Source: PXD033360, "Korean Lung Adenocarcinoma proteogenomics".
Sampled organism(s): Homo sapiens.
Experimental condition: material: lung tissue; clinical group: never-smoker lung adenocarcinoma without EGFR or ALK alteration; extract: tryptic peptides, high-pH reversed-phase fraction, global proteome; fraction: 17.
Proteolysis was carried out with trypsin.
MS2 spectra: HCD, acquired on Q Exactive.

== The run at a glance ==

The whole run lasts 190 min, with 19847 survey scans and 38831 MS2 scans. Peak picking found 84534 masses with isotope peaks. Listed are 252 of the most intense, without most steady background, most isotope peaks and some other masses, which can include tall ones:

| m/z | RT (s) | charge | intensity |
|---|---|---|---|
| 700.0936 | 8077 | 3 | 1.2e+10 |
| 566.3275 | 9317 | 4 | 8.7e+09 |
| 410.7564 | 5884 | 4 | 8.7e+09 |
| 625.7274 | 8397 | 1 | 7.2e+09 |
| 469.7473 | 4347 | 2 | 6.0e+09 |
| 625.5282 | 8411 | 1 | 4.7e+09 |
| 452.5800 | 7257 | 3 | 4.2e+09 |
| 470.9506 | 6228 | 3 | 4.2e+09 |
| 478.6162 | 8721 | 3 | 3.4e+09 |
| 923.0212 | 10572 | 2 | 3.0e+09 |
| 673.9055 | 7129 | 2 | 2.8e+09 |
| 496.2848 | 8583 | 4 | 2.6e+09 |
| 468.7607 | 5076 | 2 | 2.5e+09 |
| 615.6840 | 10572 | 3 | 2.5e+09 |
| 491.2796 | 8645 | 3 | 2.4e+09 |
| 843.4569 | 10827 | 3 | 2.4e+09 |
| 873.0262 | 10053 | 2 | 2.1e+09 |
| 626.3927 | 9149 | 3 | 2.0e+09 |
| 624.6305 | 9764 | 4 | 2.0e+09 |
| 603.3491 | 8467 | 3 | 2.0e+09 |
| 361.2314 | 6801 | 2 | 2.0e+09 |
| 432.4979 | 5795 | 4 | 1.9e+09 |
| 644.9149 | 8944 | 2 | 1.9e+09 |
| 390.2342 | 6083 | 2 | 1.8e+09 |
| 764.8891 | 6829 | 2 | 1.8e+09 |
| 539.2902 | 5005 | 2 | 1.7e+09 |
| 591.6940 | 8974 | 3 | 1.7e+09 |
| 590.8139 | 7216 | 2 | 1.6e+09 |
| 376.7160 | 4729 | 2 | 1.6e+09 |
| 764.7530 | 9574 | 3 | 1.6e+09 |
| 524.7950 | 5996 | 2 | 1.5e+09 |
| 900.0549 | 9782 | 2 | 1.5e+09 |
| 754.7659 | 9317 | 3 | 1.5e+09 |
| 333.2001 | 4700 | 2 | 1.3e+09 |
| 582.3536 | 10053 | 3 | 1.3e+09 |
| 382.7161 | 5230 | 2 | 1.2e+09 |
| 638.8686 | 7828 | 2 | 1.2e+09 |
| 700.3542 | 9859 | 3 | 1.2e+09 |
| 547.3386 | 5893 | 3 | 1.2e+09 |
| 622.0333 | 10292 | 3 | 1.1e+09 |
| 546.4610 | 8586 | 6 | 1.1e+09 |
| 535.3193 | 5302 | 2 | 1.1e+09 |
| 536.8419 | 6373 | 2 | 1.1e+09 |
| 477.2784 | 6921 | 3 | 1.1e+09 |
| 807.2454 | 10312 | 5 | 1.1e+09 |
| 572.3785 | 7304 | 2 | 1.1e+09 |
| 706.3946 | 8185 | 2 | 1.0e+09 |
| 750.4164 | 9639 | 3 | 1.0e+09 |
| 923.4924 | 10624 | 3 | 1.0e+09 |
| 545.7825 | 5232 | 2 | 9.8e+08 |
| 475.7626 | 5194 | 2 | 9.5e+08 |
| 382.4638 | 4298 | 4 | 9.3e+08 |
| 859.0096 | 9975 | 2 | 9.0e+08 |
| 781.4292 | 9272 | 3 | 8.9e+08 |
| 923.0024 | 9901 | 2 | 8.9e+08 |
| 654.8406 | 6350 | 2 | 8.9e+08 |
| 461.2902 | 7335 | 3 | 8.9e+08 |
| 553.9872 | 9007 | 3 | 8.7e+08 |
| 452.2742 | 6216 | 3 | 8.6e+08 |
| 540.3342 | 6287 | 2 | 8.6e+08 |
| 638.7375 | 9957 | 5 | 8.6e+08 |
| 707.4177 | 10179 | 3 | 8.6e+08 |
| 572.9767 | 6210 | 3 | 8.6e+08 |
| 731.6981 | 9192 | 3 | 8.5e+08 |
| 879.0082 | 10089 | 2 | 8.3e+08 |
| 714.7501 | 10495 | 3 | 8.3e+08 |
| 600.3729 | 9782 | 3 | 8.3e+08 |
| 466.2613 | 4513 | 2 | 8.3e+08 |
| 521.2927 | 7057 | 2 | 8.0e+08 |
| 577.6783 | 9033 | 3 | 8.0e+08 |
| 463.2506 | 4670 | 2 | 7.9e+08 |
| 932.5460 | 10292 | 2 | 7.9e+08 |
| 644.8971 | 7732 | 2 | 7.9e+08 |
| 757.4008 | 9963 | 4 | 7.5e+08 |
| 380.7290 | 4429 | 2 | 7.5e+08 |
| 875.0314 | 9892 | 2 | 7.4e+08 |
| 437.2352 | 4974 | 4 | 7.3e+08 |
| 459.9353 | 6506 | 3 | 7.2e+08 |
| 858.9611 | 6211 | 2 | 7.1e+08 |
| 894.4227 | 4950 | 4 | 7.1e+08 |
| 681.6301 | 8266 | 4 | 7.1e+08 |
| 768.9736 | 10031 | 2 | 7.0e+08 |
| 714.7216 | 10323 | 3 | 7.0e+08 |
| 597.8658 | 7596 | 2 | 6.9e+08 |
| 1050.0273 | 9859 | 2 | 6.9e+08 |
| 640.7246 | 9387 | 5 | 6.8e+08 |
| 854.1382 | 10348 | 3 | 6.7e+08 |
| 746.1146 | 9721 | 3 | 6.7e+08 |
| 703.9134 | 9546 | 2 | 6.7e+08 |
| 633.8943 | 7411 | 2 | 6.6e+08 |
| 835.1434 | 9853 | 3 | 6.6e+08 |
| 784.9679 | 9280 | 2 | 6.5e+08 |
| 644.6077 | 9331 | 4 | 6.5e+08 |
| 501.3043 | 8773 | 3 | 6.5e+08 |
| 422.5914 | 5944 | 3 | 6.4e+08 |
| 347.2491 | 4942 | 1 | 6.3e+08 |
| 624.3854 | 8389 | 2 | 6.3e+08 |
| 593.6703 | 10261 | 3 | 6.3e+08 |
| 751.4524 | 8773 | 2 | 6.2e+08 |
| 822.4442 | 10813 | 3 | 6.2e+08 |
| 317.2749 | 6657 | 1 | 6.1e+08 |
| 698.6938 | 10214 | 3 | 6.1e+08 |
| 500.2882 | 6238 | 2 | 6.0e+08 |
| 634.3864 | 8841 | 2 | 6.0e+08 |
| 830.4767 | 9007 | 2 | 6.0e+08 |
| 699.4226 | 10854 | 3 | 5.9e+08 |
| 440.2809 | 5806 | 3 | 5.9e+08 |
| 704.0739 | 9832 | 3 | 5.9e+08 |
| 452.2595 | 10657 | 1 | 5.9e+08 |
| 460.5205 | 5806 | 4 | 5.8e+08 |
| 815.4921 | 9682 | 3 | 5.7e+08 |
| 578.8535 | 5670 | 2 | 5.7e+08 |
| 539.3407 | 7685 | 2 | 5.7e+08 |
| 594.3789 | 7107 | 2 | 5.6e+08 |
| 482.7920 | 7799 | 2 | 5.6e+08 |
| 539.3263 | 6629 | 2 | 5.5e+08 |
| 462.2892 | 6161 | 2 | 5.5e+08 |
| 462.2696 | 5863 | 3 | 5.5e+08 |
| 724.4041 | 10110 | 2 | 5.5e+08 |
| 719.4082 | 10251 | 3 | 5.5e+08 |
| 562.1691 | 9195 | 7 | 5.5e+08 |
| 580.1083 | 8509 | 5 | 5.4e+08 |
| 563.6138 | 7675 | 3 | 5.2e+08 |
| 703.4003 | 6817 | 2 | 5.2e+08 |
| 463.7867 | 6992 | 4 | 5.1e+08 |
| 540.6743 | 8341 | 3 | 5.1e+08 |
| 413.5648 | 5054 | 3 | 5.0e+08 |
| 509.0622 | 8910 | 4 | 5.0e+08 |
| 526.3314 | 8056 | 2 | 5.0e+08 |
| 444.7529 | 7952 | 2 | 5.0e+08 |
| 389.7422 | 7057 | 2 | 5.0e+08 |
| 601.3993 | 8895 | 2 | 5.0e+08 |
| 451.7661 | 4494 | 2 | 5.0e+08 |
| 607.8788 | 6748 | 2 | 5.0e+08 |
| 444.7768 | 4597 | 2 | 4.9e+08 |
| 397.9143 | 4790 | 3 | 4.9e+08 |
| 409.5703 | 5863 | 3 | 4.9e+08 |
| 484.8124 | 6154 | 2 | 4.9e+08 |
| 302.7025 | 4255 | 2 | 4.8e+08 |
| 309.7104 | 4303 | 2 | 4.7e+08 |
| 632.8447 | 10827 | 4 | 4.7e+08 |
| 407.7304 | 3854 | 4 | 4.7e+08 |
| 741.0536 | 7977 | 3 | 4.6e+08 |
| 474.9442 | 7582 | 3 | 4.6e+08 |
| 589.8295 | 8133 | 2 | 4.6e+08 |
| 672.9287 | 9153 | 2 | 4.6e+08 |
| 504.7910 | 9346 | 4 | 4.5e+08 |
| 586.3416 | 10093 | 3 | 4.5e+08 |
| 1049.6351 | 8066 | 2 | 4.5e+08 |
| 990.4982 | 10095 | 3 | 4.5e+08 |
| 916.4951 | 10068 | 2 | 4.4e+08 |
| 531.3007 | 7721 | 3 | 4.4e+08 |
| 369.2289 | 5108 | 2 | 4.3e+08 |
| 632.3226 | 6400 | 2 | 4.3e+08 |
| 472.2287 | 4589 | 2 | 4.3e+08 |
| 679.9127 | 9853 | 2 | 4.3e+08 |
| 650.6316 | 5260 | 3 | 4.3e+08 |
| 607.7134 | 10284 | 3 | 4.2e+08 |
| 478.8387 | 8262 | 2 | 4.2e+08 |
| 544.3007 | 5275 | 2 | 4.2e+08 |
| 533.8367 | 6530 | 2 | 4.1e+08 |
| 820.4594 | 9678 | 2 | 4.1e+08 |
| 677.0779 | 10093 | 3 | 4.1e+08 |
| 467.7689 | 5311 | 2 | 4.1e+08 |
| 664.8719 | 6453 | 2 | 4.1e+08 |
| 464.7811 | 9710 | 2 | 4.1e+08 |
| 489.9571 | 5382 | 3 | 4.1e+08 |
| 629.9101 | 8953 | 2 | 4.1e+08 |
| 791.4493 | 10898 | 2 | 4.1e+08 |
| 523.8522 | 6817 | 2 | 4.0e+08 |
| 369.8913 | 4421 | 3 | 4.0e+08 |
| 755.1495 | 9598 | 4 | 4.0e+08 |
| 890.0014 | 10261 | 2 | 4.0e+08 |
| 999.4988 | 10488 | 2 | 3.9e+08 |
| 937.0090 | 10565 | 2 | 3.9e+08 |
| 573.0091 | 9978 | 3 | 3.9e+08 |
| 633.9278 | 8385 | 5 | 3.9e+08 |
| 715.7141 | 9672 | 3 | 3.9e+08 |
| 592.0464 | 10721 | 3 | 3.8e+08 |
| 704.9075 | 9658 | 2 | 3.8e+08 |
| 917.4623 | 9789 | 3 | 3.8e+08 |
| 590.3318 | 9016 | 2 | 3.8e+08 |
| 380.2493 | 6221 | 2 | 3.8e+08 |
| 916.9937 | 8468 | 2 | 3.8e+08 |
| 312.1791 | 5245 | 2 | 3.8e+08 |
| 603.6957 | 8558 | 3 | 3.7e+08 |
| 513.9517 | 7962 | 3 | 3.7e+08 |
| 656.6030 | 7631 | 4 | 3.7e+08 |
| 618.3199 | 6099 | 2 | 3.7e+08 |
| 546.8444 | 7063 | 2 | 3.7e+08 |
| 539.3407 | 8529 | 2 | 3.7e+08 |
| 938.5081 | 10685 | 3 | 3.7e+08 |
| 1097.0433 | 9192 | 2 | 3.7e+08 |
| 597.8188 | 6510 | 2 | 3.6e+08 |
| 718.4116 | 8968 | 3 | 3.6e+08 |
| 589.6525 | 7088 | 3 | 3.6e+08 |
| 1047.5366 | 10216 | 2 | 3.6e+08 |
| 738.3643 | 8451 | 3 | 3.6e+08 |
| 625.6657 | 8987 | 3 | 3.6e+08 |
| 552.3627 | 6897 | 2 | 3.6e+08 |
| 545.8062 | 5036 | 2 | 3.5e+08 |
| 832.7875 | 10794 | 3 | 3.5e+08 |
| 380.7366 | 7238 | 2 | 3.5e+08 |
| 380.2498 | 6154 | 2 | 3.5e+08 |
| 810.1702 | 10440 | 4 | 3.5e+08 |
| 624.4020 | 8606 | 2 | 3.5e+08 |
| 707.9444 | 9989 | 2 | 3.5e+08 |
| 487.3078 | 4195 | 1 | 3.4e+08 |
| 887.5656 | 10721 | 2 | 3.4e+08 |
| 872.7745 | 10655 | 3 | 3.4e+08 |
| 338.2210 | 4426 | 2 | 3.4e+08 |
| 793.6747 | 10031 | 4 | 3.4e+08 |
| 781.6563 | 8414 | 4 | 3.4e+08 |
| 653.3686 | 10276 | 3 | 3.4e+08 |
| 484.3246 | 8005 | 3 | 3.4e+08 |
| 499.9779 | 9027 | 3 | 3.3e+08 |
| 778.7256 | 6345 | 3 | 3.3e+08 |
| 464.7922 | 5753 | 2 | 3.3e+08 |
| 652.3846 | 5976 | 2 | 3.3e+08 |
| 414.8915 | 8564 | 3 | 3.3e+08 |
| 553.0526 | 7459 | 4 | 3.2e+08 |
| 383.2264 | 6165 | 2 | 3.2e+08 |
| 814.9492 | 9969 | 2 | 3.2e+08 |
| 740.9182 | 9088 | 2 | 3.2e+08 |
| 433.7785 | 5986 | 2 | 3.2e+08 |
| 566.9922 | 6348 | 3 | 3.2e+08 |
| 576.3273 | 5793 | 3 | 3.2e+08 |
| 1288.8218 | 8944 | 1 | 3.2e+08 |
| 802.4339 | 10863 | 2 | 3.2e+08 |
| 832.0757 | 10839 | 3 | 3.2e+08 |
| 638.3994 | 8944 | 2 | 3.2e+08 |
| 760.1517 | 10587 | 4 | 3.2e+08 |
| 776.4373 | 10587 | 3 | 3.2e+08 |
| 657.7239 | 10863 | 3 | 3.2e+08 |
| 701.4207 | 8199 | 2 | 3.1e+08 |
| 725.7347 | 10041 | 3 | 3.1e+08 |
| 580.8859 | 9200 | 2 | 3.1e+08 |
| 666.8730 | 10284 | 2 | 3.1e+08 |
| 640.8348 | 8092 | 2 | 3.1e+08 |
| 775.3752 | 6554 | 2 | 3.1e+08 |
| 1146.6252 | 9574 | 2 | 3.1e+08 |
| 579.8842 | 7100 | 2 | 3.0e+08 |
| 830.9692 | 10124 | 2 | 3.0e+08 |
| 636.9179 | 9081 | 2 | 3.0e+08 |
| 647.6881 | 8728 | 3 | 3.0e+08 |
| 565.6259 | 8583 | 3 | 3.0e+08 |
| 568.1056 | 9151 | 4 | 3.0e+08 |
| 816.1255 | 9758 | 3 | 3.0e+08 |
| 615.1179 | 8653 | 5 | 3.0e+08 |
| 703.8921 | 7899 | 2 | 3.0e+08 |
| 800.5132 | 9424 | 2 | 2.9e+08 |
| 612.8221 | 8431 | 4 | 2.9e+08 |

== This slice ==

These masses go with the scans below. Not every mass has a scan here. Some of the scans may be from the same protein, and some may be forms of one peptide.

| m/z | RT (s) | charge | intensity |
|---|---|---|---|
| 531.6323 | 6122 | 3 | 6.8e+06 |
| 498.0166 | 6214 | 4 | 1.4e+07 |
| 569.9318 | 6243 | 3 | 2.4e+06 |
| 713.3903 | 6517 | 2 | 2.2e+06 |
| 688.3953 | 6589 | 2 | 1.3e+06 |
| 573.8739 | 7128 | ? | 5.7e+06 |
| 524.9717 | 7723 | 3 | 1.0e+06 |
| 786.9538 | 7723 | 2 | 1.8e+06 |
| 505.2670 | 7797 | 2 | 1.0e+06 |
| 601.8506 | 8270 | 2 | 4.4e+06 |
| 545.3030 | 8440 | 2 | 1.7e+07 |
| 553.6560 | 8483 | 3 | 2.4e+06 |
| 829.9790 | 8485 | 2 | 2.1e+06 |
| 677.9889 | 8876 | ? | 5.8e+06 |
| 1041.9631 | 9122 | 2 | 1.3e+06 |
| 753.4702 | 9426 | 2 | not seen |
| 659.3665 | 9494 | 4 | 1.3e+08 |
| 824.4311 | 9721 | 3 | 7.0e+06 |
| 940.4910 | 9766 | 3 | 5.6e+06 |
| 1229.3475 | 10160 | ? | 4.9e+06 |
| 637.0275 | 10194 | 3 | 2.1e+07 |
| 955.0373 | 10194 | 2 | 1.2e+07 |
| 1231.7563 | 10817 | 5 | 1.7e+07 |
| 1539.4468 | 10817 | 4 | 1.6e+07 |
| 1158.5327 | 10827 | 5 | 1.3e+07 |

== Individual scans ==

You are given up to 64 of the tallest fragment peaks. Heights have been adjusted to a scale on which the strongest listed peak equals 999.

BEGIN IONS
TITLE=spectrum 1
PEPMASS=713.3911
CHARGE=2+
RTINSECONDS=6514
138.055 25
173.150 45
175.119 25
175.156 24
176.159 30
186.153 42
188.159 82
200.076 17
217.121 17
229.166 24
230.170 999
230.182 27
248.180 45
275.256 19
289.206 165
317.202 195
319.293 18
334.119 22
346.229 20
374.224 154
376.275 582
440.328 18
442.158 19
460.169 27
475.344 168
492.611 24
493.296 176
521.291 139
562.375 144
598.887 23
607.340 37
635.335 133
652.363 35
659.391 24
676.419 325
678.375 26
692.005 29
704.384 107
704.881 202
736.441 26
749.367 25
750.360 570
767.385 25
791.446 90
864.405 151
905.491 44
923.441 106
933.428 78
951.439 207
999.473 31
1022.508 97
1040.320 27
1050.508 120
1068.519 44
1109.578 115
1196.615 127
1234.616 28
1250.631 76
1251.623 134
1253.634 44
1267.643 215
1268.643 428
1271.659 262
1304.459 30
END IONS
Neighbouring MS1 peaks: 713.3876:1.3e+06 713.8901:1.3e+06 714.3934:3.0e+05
Candidate: [TMT6plex]-SGFNDNSVK[TMT6plex]
ID confidence: confident
Identified fragments:
mz,ion
230.17,whole tag
376.28,y1
750.36,b5
676.42,y4
951.44,b7
704.88,precursor-17(2+)
317.20,b1
493.30,a3
475.34,y2
289.21,a1
374.22,b2
864.41,b6
562.38,y3
521.29,b3
635.34,b4
1050.51,b8
1109.58,y8
704.38,precursor-18(2+)
923.44,a7
1022.51,a8
791.45,y5
933.43,b7-18
905.49,y6
607.34,a4
659.39,y4-17
346.23,a2

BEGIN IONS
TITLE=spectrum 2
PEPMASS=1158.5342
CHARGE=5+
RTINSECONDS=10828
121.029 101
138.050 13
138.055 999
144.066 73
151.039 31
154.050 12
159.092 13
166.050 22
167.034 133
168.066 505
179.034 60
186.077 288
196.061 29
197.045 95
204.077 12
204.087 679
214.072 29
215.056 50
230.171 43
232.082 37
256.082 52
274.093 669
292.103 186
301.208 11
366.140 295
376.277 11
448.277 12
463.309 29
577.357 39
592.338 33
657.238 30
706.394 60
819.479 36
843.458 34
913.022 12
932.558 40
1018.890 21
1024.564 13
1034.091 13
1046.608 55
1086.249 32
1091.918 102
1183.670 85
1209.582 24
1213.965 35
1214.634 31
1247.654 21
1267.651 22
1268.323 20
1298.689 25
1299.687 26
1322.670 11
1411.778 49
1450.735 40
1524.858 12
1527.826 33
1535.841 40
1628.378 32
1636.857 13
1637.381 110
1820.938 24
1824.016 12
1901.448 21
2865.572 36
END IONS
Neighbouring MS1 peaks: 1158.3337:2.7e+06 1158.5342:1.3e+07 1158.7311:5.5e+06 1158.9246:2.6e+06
Candidate: [TMT6plex]-AFEN[Glycan:HexNAc5Hex6Fuc1NeuAc2]VTDLQWLILDHNLLENSK[TMT6plex] isolated at M+2
ID confidence: probable
Identified fragments:
mz,ion
138.06,ox HexNAc fragment
204.09,ox HexNAc
274.09,ox NeuAc-H2O
168.07,ox HexNAc-2H2O
366.14,ox HexHexNAc
186.08,ox HexNAc-H2O
292.10,ox NeuAc
1637.38,Y1(2+)
1091.92,Y1(3+)
1183.67,y8
144.07,ox HexNAc fragment
706.39,y4
1046.61,y7
1411.78,y10
230.17,whole tag
932.56,y6
1535.84,Y0(2+)
577.36,y3
819.48,y5
592.34,y8(2+)
657.24,ox HexHexNAcNeuAc
463.31,y2
1299.69,y9 isotope
1298.69,y9
1267.65,Y4(3+)
1247.65,b9
1024.56,y15-17(2+)
159.09,imm. W
1524.86,y11
1824.02,y13
448.28,b2
376.28,y1
301.21,b1

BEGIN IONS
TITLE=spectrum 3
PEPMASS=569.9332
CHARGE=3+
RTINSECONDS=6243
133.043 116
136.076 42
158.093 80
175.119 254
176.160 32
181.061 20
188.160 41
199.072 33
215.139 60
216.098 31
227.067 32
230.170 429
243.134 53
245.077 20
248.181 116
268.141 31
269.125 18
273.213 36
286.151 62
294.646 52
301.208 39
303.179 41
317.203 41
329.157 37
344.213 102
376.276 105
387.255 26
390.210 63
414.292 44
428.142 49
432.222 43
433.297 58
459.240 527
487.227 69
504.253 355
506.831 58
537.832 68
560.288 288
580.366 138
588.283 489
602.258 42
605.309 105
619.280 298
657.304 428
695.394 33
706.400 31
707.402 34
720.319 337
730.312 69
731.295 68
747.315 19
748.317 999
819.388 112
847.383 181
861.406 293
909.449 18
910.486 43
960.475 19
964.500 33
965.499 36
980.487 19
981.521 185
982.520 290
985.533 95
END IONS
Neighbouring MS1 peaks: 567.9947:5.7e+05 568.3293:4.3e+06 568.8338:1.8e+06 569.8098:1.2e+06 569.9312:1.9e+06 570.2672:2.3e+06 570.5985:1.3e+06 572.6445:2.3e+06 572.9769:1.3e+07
Candidate: [TMT6plex]-NDEC[Carbamidomethyl]VLEDNSQR
ID confidence: confident
Identified fragments:
mz,ion
748.32,b4
459.24,b2
588.28,b3
230.17,whole tag
504.25,y4
720.32,a4
619.28,y5
861.41,y7
560.29,a3
175.12,y1
847.38,b5
133.04,imm. C(cam)
819.39,a5
344.21,b1
158.09,y1-17
487.23,y4-17
390.21,y3
286.15,y2-17
215.14,int LE-28
243.13,int LE
602.26,y5-17
303.18,y2
227.07,int DE-18
216.10,int SQ
245.08,int DE
960.48,b6

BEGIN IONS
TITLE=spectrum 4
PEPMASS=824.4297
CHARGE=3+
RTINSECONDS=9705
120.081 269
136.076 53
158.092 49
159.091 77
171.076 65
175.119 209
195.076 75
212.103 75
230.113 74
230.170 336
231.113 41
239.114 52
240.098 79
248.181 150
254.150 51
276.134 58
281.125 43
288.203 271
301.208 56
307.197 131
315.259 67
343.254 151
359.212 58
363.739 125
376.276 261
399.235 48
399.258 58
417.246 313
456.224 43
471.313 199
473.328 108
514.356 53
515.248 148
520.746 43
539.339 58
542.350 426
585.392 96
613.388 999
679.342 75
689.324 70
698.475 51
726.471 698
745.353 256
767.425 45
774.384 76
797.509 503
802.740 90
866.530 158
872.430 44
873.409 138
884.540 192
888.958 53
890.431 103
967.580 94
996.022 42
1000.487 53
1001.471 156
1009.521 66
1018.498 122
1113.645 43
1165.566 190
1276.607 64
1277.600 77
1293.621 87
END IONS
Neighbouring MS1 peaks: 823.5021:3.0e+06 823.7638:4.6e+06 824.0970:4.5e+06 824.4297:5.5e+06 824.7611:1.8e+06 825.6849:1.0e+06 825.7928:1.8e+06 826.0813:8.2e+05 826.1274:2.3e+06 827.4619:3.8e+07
Candidate: [TMT6plex]-LQAALASTQQFQQM[Oxidation]FDELR isolated at M+1
ID confidence: confident
Identified fragments:
mz,ion
613.39,b4
726.47,b5
797.51,b6
542.35,b3
230.17,whole tag
417.25,y3
288.20,y2
120.08,imm. F
175.12,y1
471.31,b2
884.54,b7
1165.57,y9-64
866.53,b7-18
343.25,b1
515.25,y4-17
1018.50,y8-64
890.43,y7-64
585.39,a4
967.58,b8-18
1293.62,y10-64
212.10,int TQ-18
679.34,y5
230.11,int TQ
315.26,a1
276.13,int QF
514.36,a3
1000.49,y17(2+)
698.48,a5
158.09,y1-17
399.24,y3-18
1113.65,b9

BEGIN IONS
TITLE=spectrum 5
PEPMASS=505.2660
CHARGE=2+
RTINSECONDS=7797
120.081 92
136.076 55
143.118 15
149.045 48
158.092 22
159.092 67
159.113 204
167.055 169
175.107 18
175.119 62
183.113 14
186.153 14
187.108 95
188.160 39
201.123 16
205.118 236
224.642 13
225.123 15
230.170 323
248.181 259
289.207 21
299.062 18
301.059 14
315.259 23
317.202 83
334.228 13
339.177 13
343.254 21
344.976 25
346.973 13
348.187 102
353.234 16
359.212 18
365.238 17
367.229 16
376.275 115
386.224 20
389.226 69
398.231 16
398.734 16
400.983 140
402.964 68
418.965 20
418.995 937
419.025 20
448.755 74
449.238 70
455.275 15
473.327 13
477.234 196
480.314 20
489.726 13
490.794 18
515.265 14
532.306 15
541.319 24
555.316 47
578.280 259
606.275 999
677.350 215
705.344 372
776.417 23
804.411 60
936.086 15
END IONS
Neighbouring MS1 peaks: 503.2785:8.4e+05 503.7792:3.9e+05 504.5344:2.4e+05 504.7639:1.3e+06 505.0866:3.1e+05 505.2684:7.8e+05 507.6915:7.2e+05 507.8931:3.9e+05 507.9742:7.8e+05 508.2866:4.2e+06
Candidate: unidentified

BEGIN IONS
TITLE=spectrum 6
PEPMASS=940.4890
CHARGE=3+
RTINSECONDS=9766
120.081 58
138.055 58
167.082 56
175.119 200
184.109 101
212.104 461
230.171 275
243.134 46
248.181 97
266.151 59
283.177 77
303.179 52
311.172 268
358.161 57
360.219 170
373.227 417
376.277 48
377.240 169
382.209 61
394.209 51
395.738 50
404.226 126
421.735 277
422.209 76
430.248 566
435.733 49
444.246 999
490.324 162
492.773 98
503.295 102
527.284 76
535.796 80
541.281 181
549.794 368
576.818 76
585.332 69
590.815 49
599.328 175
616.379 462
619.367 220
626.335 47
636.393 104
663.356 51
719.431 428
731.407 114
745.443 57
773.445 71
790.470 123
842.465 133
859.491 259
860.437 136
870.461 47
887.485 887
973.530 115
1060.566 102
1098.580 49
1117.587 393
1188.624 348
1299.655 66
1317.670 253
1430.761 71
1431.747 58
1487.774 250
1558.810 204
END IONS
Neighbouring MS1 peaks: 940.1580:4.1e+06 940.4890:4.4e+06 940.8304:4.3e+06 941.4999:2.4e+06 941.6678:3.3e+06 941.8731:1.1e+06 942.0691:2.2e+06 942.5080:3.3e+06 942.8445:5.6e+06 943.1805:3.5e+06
Candidate: [TMT6plex]-FLEM[Oxidation]ANPNVAGLEAGSIEDIVTQR
ID confidence: confident
Identified fragments:
mz,ion
887.49,b6-64
616.38,y5
1117.59,y10
1188.62,y11
230.17,whole tag
311.17,int PNV
1317.67,y12
1487.77,y14
619.37,b3
1558.81,y15
175.12,y1
377.24,b1
490.32,b2
404.23,y3
973.53,y8
731.41,y6
503.30,y4
1060.57,y9
773.45,b5-64
1430.76,y13
1299.66,y12-18
382.21,int PNVA
120.08,imm. F
358.16,int IED
303.18,y2
1098.58,b8-64

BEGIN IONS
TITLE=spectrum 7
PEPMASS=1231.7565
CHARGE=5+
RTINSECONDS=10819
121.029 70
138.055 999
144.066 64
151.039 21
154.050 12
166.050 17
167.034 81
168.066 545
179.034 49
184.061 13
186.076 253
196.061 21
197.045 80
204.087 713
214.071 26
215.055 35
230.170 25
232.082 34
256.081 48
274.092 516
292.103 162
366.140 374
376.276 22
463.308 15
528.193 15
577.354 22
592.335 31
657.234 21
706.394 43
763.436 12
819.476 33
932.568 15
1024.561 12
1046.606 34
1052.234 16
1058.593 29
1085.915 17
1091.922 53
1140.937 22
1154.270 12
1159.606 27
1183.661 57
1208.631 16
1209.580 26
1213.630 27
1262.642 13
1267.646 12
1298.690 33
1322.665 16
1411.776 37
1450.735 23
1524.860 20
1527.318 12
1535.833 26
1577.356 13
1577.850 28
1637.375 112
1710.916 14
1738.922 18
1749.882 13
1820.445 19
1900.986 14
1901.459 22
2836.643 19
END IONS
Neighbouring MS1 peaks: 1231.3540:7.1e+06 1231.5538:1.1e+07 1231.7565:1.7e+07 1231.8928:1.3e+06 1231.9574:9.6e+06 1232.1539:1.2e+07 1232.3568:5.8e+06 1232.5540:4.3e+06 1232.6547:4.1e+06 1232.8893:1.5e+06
Candidate: [TMT6plex]-AFENVTDLQWLILDHNLLENSK[TMT6plex] with an N-glycan of about 3082 Da, composition not settled, taking the precursor as the M+2 isotope peak
ID confidence: probable
Identified fragments:
mz,ion
138.06,ox HexNAc fragment
204.09,ox HexNAc
168.07,ox HexNAc-2H2O
274.09,ox NeuAc-H2O
366.14,ox HexHexNAc
186.08,ox HexNAc-H2O
292.10,ox NeuAc
1637.38,Y1(2+)
144.07,ox HexNAc fragment
1183.66,y8
1091.92,Y1(3+)
706.39,y4
1411.78,y10
1046.61,y7
819.48,y5
1298.69,y9
592.34,y8(2+)
1159.61,Y2(3+)
1213.63,Y3(3+)
1535.83,Y0(2+)
230.17,whole tag
376.28,y1
577.35,y3
657.23,ox HexHexNAcNeuAc
1524.86,y11
1738.92,Y2(2+)
932.57,y6
528.19,ox Hex2HexNAc
463.31,y2
1267.65,Y4(3+)

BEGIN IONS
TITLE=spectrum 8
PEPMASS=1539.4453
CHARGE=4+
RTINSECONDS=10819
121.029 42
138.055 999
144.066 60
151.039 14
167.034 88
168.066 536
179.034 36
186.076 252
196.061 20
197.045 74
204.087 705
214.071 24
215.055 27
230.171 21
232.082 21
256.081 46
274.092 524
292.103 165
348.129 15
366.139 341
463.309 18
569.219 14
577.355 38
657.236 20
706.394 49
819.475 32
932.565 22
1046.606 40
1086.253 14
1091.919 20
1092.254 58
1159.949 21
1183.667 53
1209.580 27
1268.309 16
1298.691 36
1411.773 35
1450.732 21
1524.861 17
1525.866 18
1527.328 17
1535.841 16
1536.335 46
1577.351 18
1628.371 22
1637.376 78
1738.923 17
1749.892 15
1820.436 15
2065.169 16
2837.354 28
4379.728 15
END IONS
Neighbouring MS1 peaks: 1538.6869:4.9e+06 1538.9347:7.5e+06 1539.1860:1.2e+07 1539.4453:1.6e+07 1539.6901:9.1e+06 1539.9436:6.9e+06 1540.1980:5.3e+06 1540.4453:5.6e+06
Candidate: [TMT6plex]-AFENVTDLQWLILDHNLLENSK[TMT6plex] with an N-glycan of about 3082 Da, composition not settled, taking the precursor as the M+2 isotope peak
ID confidence: probable
Identified fragments:
mz,ion
138.06,ox HexNAc fragment
204.09,ox HexNAc
168.07,ox HexNAc-2H2O
274.09,ox NeuAc-H2O
366.14,ox HexHexNAc
186.08,ox HexNAc-H2O
292.10,ox NeuAc
1637.38,Y1(2+)
144.07,ox HexNAc fragment
1092.25,Y1(3+) isotope
1183.67,y8
706.39,y4
1536.34,Y0(2+) isotope
1046.61,y7
577.36,y3
1298.69,y9
1411.77,y10
819.48,y5
932.57,y6
230.17,whole tag
657.24,ox HexHexNAcNeuAc
1091.92,Y1(3+)
463.31,y2
1525.87,y11 isotope
1738.92,Y2(2+)
1524.86,y11
2065.17,y15
1535.84,Y0(2+)

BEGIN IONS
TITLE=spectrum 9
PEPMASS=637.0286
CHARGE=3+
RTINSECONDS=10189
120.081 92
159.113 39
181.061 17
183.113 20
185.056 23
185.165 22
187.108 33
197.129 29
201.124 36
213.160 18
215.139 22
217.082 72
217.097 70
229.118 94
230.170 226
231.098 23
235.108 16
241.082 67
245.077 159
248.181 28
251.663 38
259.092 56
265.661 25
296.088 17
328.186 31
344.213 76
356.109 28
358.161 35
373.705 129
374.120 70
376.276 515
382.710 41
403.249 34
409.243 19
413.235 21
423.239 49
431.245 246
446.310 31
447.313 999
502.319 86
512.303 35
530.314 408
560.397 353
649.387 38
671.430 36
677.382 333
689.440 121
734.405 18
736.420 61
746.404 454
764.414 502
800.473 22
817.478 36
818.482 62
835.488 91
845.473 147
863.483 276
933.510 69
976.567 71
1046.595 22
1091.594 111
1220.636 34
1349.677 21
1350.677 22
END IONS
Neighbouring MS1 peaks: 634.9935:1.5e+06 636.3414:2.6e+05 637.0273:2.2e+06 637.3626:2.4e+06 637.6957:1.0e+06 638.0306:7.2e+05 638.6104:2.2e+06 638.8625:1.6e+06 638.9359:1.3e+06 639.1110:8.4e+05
Candidate: [TMT6plex]-NSVFSVLDEEIAK[TMT6plex]
ID confidence: confident
Identified fragments:
mz,ion
447.31,y2
376.28,y1
764.41,b5
746.40,b5-18
530.31,b3
560.40,y3
677.38,b4
863.48,b6
431.25,b2
230.17,whole tag
245.08,int DE
845.47,b6-18
689.44,y4
1091.59,b8
229.12,int LD
120.08,imm. F
835.49,a6
502.32,a3
344.21,b1
217.08,int DE-28
976.57,b7
217.10,int FS-18
374.12,int DEE
933.51,y6
241.08,int EE-18
818.48,y5
736.42,a5
259.09,int EE
159.11,int SV-28
649.39,a4
201.12,int LD-28
671.43,y4-18
358.16,int LDE
512.30,b3-18
403.25,a2
1220.64,b9
187.11,int SV
328.19,int VLD
356.11,int DEE-18
231.10,int EE-28
1046.60,y7
1350.68,b10 isotope
185.17,int VL-28
800.47,y5-18
413.24,b2-18
1349.68,b10
213.16,int VL
235.11,int FS

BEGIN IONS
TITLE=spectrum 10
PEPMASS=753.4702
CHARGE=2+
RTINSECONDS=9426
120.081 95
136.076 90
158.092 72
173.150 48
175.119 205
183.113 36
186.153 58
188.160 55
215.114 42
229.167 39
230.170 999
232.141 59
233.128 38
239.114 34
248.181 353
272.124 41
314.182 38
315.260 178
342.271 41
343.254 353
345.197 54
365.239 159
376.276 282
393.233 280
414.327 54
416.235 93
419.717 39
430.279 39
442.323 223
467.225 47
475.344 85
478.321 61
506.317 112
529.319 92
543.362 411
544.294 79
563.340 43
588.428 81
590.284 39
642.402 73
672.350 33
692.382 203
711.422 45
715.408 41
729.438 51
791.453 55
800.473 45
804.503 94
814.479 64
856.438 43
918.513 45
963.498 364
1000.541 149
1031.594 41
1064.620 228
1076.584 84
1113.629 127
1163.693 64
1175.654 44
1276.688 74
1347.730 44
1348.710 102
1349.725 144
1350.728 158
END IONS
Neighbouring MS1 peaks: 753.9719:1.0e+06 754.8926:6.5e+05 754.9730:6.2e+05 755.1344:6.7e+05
Candidate: [TMT6plex]-IVPYSELVK[TMT6plex]
ID confidence: confident
Identified fragments:
mz,ion
230.17,whole tag
343.25,b1
376.28,y1
1064.62,y7
442.32,b2
315.26,a1
804.50,y5
136.08,imm. Y
475.34,y2
588.43,y3
1163.69,y8
414.33,a2
918.51,b6
1031.59,b7
590.28,int PYSEL

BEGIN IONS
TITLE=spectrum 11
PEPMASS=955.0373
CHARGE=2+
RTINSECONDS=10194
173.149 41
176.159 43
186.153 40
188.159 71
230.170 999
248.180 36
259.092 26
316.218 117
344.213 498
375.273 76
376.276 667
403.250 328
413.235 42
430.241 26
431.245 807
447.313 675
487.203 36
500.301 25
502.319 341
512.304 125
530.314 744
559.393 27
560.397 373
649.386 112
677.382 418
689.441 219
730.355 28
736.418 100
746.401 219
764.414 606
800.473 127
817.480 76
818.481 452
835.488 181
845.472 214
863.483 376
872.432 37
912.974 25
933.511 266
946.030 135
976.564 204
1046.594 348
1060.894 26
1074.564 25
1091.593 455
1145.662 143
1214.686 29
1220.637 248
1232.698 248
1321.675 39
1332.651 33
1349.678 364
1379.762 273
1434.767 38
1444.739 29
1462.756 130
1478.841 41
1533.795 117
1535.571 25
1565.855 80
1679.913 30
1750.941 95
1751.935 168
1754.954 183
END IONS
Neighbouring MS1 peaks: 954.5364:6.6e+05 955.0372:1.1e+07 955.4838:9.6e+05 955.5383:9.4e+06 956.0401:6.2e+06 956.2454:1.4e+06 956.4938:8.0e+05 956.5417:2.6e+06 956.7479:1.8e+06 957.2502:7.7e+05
Same neutral mass as scan 9, in a different charge state and at about the same time. Shared peaks include that scan's b10, y1, y2, y3, y4, y5, y6 and y7.
Candidate: [TMT6plex]-NSVFSVLDEEIAK[TMT6plex]
ID confidence: confident
Identified fragments:
mz,ion
230.17,whole tag
431.25,b2
530.31,b3
447.31,y2
376.28,y1
764.41,b5
344.21,b1
1091.59,b8
818.48,y5
677.38,b4
863.48,b6
560.40,y3
1349.68,b10
1046.59,y7
502.32,a3
403.25,a2
1379.76,y10
933.51,y6
1220.64,b9
1232.70,y9
746.40,b5-18
689.44,y4
845.47,b6-18
976.56,b7
835.49,a6
1145.66,y8
946.03,precursor-18(2+)
1462.76,b11
800.47,y5-18
512.30,b3-18
316.22,a1
1533.80,b12
649.39,a4
736.42,a5
1565.86,y12
413.24,b2-18
1478.84,y11
1321.68,a10
1434.77,a11
487.20,int LDEE
1332.65,b10-17
1444.74,b11-18
1214.69,y9-18
259.09,int EE
1074.56,b8-17

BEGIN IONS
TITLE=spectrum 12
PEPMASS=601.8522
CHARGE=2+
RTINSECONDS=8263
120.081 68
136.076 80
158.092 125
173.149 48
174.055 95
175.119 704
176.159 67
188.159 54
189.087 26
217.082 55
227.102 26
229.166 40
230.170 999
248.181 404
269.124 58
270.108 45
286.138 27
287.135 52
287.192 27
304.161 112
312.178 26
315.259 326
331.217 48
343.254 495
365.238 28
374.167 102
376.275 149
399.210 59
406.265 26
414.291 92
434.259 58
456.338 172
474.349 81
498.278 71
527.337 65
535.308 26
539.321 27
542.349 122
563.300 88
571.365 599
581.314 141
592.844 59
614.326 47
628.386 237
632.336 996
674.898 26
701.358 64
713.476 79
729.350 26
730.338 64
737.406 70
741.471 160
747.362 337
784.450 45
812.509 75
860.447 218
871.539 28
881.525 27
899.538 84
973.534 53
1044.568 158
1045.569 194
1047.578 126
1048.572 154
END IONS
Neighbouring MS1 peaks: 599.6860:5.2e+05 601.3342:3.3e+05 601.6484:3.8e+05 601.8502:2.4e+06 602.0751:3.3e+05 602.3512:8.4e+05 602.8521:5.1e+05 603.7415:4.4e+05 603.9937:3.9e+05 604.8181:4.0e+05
Candidate: [TMT6plex]-ILN[Deamidated]GLASER
ID confidence: confident
Identified fragments:
mz,ion
230.17,whole tag
632.34,y6
175.12,y1
571.37,b3
343.25,b1
747.36,y7
315.26,a1
628.39,b4
860.45,y8
456.34,b2
741.47,b5
158.09,y1-17
304.16,y2
374.17,y3-17
899.54,b7
713.48,a5
812.51,b6
730.34,y7-17
592.84,precursor-18(2+)
217.08,int SE
287.14,y2-17
614.33,y6-18
871.54,a7
286.14,int LN[Deamidated]G
881.53,b7-18
729.35,y7-18
189.09,int SE-28

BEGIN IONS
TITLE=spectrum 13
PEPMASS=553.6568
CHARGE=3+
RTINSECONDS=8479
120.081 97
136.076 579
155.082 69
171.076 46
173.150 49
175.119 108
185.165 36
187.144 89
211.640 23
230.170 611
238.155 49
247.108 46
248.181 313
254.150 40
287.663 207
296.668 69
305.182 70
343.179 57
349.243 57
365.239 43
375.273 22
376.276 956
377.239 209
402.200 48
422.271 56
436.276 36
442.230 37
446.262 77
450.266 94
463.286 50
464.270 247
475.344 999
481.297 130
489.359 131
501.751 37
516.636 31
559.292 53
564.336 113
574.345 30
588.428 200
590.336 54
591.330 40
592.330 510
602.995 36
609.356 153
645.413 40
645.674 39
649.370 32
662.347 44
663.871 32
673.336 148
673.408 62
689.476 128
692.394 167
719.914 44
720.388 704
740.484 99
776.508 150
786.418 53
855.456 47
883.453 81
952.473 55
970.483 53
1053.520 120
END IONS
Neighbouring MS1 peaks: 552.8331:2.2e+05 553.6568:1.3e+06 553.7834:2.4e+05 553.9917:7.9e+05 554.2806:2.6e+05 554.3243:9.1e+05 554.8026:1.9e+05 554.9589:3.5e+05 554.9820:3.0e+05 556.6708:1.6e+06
Candidate: [TMT6plex]-FSQQYSTIVK[TMT6plex]
ID confidence: confident
Identified fragments:
mz,ion
475.34,y2
376.28,y1
720.39,b4
230.17,whole tag
136.08,imm. Y
592.33,b3
464.27,b2
377.24,b1
588.43,y3
692.39,a4
776.51,y5
689.48,y4
1053.52,b7-18
564.34,a3
120.08,imm. F
883.45,b5
446.26,b2-18
349.24,a1
952.47,b6-18
970.48,b6
855.46,a5
436.28,a2

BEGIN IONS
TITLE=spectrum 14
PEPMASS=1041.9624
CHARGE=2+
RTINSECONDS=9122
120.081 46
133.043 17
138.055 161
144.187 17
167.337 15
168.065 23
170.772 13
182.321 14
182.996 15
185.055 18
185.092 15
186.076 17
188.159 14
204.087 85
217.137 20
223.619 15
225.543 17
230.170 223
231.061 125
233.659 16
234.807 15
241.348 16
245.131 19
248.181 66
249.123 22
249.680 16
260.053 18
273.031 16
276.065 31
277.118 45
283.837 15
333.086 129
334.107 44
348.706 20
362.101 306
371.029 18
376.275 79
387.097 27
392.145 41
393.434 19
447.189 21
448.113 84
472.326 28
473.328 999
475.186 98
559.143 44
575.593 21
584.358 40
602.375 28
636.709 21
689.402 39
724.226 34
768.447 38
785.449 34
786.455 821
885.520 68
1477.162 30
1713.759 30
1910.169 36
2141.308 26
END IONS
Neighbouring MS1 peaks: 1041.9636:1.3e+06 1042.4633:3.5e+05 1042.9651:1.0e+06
Candidate: DDMIFEDC[Carbamidomethyl]GDVPSEPK[TMT6plex]
ID confidence: confident
Identified fragments:
mz,ion
473.33,y2
786.46,y5
362.10,b3
230.17,whole tag
333.09,int DC[Carbamidomethyl]G
231.06,b2
475.19,b4
448.11,int DC[Carbamidomethyl]GD
376.28,y1
885.52,y6
120.08,imm. F
277.12,int FE
334.11,a3
392.15,int FED
584.36,y3-18
689.40,y4
768.45,y5-18
276.07,int DC[Carbamidomethyl]
602.38,y3
249.12,int FE-28
447.19,a4
217.14,int MI-28
245.13,int MI
133.04,imm. C(cam)
185.09,int PS

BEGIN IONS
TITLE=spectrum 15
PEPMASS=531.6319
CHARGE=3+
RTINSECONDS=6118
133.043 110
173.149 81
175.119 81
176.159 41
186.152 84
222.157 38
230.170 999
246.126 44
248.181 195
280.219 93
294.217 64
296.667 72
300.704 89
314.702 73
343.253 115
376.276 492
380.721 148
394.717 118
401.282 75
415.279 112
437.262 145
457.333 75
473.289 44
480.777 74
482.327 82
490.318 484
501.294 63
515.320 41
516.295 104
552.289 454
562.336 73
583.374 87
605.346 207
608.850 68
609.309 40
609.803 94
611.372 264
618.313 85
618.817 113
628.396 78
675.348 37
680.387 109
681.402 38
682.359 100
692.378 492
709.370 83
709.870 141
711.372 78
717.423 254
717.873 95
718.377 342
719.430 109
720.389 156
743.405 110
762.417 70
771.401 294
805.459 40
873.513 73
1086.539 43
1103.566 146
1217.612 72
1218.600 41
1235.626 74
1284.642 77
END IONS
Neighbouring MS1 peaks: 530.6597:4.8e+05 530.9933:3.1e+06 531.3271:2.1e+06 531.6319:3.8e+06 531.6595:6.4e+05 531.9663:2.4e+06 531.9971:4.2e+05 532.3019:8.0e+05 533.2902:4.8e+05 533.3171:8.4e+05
Candidate: [TMT6plex]-IREC[Carbamidomethyl]ISDNK[TMT6plex]
ID confidence: confident
Identified fragments:
mz,ion
230.17,whole tag
376.28,y1
692.38,y4
490.32,y2
552.29,b7(2+)
771.40,b4-17
611.37,b3-17
605.35,y3
1103.57,b7
394.72,b4(2+)
343.25,b1
133.04,imm. C(cam)
482.33,b2-17
628.40,b3
314.70,b3(2+)
1217.61,b8
473.29,y2-17
1086.54,b7-17
609.31,b8(2+)
805.46,y5
675.35,y4-17

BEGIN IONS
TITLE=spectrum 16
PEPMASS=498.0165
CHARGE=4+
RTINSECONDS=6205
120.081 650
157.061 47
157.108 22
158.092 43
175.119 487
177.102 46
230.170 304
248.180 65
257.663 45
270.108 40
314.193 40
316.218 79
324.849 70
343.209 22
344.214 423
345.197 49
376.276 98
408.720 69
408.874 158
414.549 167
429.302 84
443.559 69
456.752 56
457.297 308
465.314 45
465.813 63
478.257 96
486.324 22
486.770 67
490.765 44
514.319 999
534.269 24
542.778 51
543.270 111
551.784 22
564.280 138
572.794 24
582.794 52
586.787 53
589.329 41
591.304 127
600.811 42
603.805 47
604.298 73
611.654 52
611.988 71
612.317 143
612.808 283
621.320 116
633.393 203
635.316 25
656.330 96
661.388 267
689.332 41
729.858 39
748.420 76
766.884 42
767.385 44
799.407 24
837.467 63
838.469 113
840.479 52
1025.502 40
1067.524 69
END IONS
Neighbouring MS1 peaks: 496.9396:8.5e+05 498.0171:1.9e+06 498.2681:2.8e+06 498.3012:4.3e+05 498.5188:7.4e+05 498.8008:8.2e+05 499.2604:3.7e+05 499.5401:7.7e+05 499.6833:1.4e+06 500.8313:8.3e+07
Candidate: [TMT6plex]-NLGFSPGDREENIRR
ID confidence: confident
Identified fragments:
mz,ion
514.32,b3
120.08,imm. F
175.12,y1
344.21,b1
457.30,b2
230.17,whole tag
612.81,y10-17(2+)
661.39,b4
633.39,a4
414.55,y10(3+)
612.32,y10-18(2+)
564.28,y9-17(2+)
621.32,y10(2+)
478.26,y7-17(2+)
656.33,y11-17(2+)
429.30,a2
316.22,a1
748.42,b5
324.85,y7(3+)
443.56,y11(3+)
408.72,y6(2+)
486.77,y7(2+)
767.39,y13(2+) isotope
158.09,y1-17
766.88,y13(2+)
314.19,y2-17
270.11,int PGD
729.86,y12-17(2+)
799.41,y6-17
572.79,y9(2+)
157.11,y1-18
486.32,a3

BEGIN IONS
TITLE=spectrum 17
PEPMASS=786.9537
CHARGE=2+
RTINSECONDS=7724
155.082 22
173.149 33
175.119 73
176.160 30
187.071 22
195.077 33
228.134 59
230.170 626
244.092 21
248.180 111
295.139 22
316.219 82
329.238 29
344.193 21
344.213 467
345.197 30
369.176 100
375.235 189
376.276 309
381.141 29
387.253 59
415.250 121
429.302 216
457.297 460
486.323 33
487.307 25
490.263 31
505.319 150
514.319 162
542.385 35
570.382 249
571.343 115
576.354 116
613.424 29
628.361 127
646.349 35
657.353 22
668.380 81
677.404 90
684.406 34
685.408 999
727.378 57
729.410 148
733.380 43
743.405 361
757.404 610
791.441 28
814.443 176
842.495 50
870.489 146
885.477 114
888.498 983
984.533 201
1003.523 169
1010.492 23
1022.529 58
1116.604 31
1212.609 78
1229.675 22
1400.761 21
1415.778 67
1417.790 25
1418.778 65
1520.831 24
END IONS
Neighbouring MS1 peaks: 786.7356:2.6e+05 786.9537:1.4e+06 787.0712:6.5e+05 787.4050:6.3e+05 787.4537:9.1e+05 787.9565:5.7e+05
Candidate: [TMT6plex]-NLIDPNTAEK[TMT6plex]
ID confidence: confident
Identified fragments:
mz,ion
685.41,b4
888.50,y6
230.17,whole tag
344.21,b1
457.30,b2
376.28,y1
570.38,b3
429.30,a2
1003.52,y7
505.32,y2
870.49,y6-18
576.35,y3
677.40,y4
316.22,a1
668.38,b4-17
542.39,a3
1116.60,y8
791.44,y5
487.31,y2-18
Another precursor seems to contribute: [TMT6plex]-GQVGGEINVEM[Oxidation]DAAPGVDLSR/3 at m/z 787.07, with y1 175.12, y3 375.24, b2 415.25, y4 490.26, b3 514.32, b4 571.34, b5 628.36, y6 646.35, y7 743.41, b6 757.40, y8 814.44, y9 885.48, b8 984.53

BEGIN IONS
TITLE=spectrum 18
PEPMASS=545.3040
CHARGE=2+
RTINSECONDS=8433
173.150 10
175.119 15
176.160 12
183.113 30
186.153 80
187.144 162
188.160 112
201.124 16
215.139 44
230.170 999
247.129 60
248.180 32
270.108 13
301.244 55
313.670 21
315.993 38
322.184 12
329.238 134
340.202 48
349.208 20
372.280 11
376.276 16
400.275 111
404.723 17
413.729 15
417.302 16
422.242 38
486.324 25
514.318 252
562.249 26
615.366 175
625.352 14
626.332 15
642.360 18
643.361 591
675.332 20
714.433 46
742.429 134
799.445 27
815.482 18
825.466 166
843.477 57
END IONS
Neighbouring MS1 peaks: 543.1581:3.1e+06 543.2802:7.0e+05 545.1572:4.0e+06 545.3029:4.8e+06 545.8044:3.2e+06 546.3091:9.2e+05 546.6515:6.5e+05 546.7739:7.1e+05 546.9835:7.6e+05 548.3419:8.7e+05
Candidate: [TMT6plex]-VANEVTLN[Deamidated]
ID confidence: confident
Identified fragments:
mz,ion
230.17,whole tag
643.36,b4
514.32,b3
615.37,a4
825.47,b6-18
187.14,int TL-28
742.43,b5
329.24,b1
400.28,b2
247.13,y2
843.48,b6
301.24,a1
714.43,a5
215.14,int TL
183.11,int VT-18
486.32,a3
815.48,a6
201.12,int VT
626.33,b4-17
625.35,b4-18
372.28,a2

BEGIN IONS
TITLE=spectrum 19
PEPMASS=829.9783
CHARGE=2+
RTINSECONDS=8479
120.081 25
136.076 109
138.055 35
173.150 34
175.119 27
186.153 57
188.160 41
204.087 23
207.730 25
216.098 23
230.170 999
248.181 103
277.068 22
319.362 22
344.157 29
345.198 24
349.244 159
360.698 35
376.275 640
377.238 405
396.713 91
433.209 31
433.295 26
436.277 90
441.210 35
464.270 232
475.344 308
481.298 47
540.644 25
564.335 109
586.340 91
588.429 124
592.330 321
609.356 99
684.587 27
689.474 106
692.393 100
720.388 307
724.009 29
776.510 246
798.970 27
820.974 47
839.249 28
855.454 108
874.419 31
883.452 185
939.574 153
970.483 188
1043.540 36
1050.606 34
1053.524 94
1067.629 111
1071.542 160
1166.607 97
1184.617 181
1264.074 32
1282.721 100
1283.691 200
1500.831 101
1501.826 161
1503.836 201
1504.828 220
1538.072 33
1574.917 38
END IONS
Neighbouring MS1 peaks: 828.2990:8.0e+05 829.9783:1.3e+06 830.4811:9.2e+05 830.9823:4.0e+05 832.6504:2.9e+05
Same neutral mass as scan 13, in a different charge state and at about the same time. Recurring here: scan 13's b4, b5, b6, y1, y2, y3, y4 and y5.
Candidate: [TMT6plex]-FSQQYSTIVK[TMT6plex]
ID confidence: confident
Identified fragments:
mz,ion
230.17,whole tag
376.28,y1
377.24,b1
592.33,b3
475.34,y2
720.39,b4
776.51,y5
464.27,b2
1283.69,b9
970.48,b6
883.45,b5
1184.62,b8
349.24,a1
939.57,y6
588.43,y3
1067.63,y7
136.08,imm. Y
564.34,a3
855.45,a5
689.47,y4
1282.72,y9
692.39,a4
1166.61,b8-18
1053.52,b7-18
436.28,a2
820.97,precursor-18(2+)
1050.61,y7-17
344.16,int SQQ
120.08,imm. F
216.10,int SQ

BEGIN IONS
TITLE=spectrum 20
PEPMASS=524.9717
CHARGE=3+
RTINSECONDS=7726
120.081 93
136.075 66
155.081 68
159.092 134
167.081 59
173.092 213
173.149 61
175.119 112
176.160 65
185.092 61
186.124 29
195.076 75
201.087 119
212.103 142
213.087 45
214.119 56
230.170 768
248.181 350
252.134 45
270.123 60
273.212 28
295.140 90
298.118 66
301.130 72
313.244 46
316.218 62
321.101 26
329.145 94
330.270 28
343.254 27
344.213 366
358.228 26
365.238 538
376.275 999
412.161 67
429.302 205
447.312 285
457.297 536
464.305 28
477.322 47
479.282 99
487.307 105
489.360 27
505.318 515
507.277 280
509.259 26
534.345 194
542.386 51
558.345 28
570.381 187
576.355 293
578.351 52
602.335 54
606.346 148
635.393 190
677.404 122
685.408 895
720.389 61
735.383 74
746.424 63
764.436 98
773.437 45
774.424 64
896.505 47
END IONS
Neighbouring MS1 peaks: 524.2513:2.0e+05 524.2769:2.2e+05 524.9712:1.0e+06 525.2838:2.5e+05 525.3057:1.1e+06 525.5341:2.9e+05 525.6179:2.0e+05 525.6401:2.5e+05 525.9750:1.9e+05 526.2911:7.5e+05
The same neutral mass as scan 17, at another charge and at about the same time. Shared peaks include that scan's b1, b2, b3, b4, y1, y2, y3 and y4.
Candidate: [TMT6plex]-NLIDPNTAEK[TMT6plex]
ID confidence: confident
Identified fragments:
mz,ion
376.28,y1
685.41,b4
230.17,whole tag
457.30,b2
505.32,y2
344.21,b1
576.36,y3
173.09,int TA
429.30,a2
570.38,b3
606.35,y9-18(2+)
212.10,int PN
677.40,y4
201.09,int AE
487.31,y2-18
155.08,int TA-18
774.42,y5-17
316.22,a1
185.09,int DP-28
542.39,a3
896.51,b6
213.09,int DP
773.44,y5-18
558.35,y3-18

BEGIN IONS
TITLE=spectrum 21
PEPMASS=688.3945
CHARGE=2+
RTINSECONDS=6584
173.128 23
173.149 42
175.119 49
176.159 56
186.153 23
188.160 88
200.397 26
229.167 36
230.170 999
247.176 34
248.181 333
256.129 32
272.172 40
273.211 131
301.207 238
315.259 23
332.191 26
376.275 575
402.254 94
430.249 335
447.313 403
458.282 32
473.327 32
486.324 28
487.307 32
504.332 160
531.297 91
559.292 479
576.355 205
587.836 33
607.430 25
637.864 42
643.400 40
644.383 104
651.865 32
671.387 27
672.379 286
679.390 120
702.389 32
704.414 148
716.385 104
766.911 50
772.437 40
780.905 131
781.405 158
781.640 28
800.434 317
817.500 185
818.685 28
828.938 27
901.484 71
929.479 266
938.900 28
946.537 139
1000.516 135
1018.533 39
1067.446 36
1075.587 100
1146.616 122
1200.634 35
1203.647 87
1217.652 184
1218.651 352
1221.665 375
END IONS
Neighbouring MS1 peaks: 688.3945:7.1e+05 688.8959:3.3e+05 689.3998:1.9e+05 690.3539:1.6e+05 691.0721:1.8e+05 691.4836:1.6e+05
Candidate: [TMT6plex]-AEELQEAK[TMT6plex]
ID confidence: confident
Identified fragments:
mz,ion
230.17,whole tag
376.28,y1
559.29,b3
447.31,y2
430.25,b2
800.43,b5
672.38,b4
929.48,b6
301.21,b1
576.36,y3
817.50,y5
704.41,y4
946.54,y6
1000.52,b7
273.21,a1
679.39,precursor-18(2+)
644.38,a4
1075.59,y7
402.25,a2
531.30,a3
901.48,a6
772.44,a5

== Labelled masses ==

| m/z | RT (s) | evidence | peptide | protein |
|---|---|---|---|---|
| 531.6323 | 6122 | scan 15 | [TMT6plex]-IREC[Carbamidomethyl]ISDNK[TMT6plex] | MACF1 |
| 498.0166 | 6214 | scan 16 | [TMT6plex]-NLGFSPGDREENIRR | PAPSS2 |
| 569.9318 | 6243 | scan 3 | [TMT6plex]-NDEC[Carbamidomethyl]VLEDNSQR | MACF1 |
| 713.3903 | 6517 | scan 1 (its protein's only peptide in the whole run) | [TMT6plex]-SGFNDNSVK[TMT6plex] | XRN1 (rests on one peptide) |
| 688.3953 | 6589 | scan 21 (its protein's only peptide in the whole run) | [TMT6plex]-AEELQEAK[TMT6plex] | IFT81 (rests on one peptide) |
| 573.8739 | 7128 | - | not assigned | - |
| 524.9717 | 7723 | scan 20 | [TMT6plex]-NLIDPNTAEK[TMT6plex] | MACF1 |
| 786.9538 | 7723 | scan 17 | [TMT6plex]-NLIDPNTAEK[TMT6plex] | MACF1 |
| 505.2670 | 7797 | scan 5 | not assigned | - |
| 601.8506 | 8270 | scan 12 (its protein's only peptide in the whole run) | [TMT6plex]-ILN[Deamidated]GLASER | TMEM63A (rests on one peptide) |
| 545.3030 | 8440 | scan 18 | [TMT6plex]-VANEVTLN[Deamidated] | LUM |
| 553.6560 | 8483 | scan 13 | [TMT6plex]-FSQQYSTIVK[TMT6plex] | MACF1 |
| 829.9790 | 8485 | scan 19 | [TMT6plex]-FSQQYSTIVK[TMT6plex] | MACF1 |
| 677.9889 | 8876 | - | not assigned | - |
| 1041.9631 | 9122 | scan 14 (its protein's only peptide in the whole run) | DDMIFEDC[Carbamidomethyl]GDVPSEPK[TMT6plex] | ATP1B1 (rests on one peptide) |
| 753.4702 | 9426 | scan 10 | [TMT6plex]-IVPYSELVK[TMT6plex] | MACF1 |
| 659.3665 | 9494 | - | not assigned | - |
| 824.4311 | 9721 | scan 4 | [TMT6plex]-LQAALASTQQFQQM[Oxidation]FDELR isolated at M+1 | MACF1 |
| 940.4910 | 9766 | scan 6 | [TMT6plex]-FLEM[Oxidation]ANPNVAGLEAGSIEDIVTQR | MACF1 |
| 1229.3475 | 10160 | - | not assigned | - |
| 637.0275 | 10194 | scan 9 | [TMT6plex]-NSVFSVLDEEIAK[TMT6plex] | MACF1 |
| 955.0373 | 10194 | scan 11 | [TMT6plex]-NSVFSVLDEEIAK[TMT6plex] | MACF1 |
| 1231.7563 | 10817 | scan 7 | [TMT6plex]-AFENVTDLQWLILDHNLLENSK[TMT6plex], glycosylated (about 3082 Da of glycan, composition uncertain), taking the precursor as the M+2 isotope peak | LUM |
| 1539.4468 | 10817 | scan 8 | [TMT6plex]-AFENVTDLQWLILDHNLLENSK[TMT6plex] plus an N-glycan near 3082 Da; its composition is open, taking the precursor as the M+2 isotope peak | LUM |
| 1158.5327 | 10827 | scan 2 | [TMT6plex]-AFEN[Glycan:HexNAc5Hex6Fuc1NeuAc2]VTDLQWLILDHNLLENSK[TMT6plex] isolated at M+2 | LUM |

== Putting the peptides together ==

- Scans 2, 7, 8 and 18: 2 peptides of Lumican (LUM, P51884). These scans cover residues 85-106 and 331-338 of its 338 residues.
- Scans 3, 4, 6, 9, 10, 11, 13, 15, 17, 19 and 20: 8 peptides of Microtubule-actin cross-linking factor 1, isoforms 1/2/3/4/5 (MACF1, Q9UPN3). These scans cover residues 889-900, 1211-1223, 1339-1348, 1703-1712, 2631-2639, 3244-3267, 4793-4811 and 5927-5935 of its 7388 residues.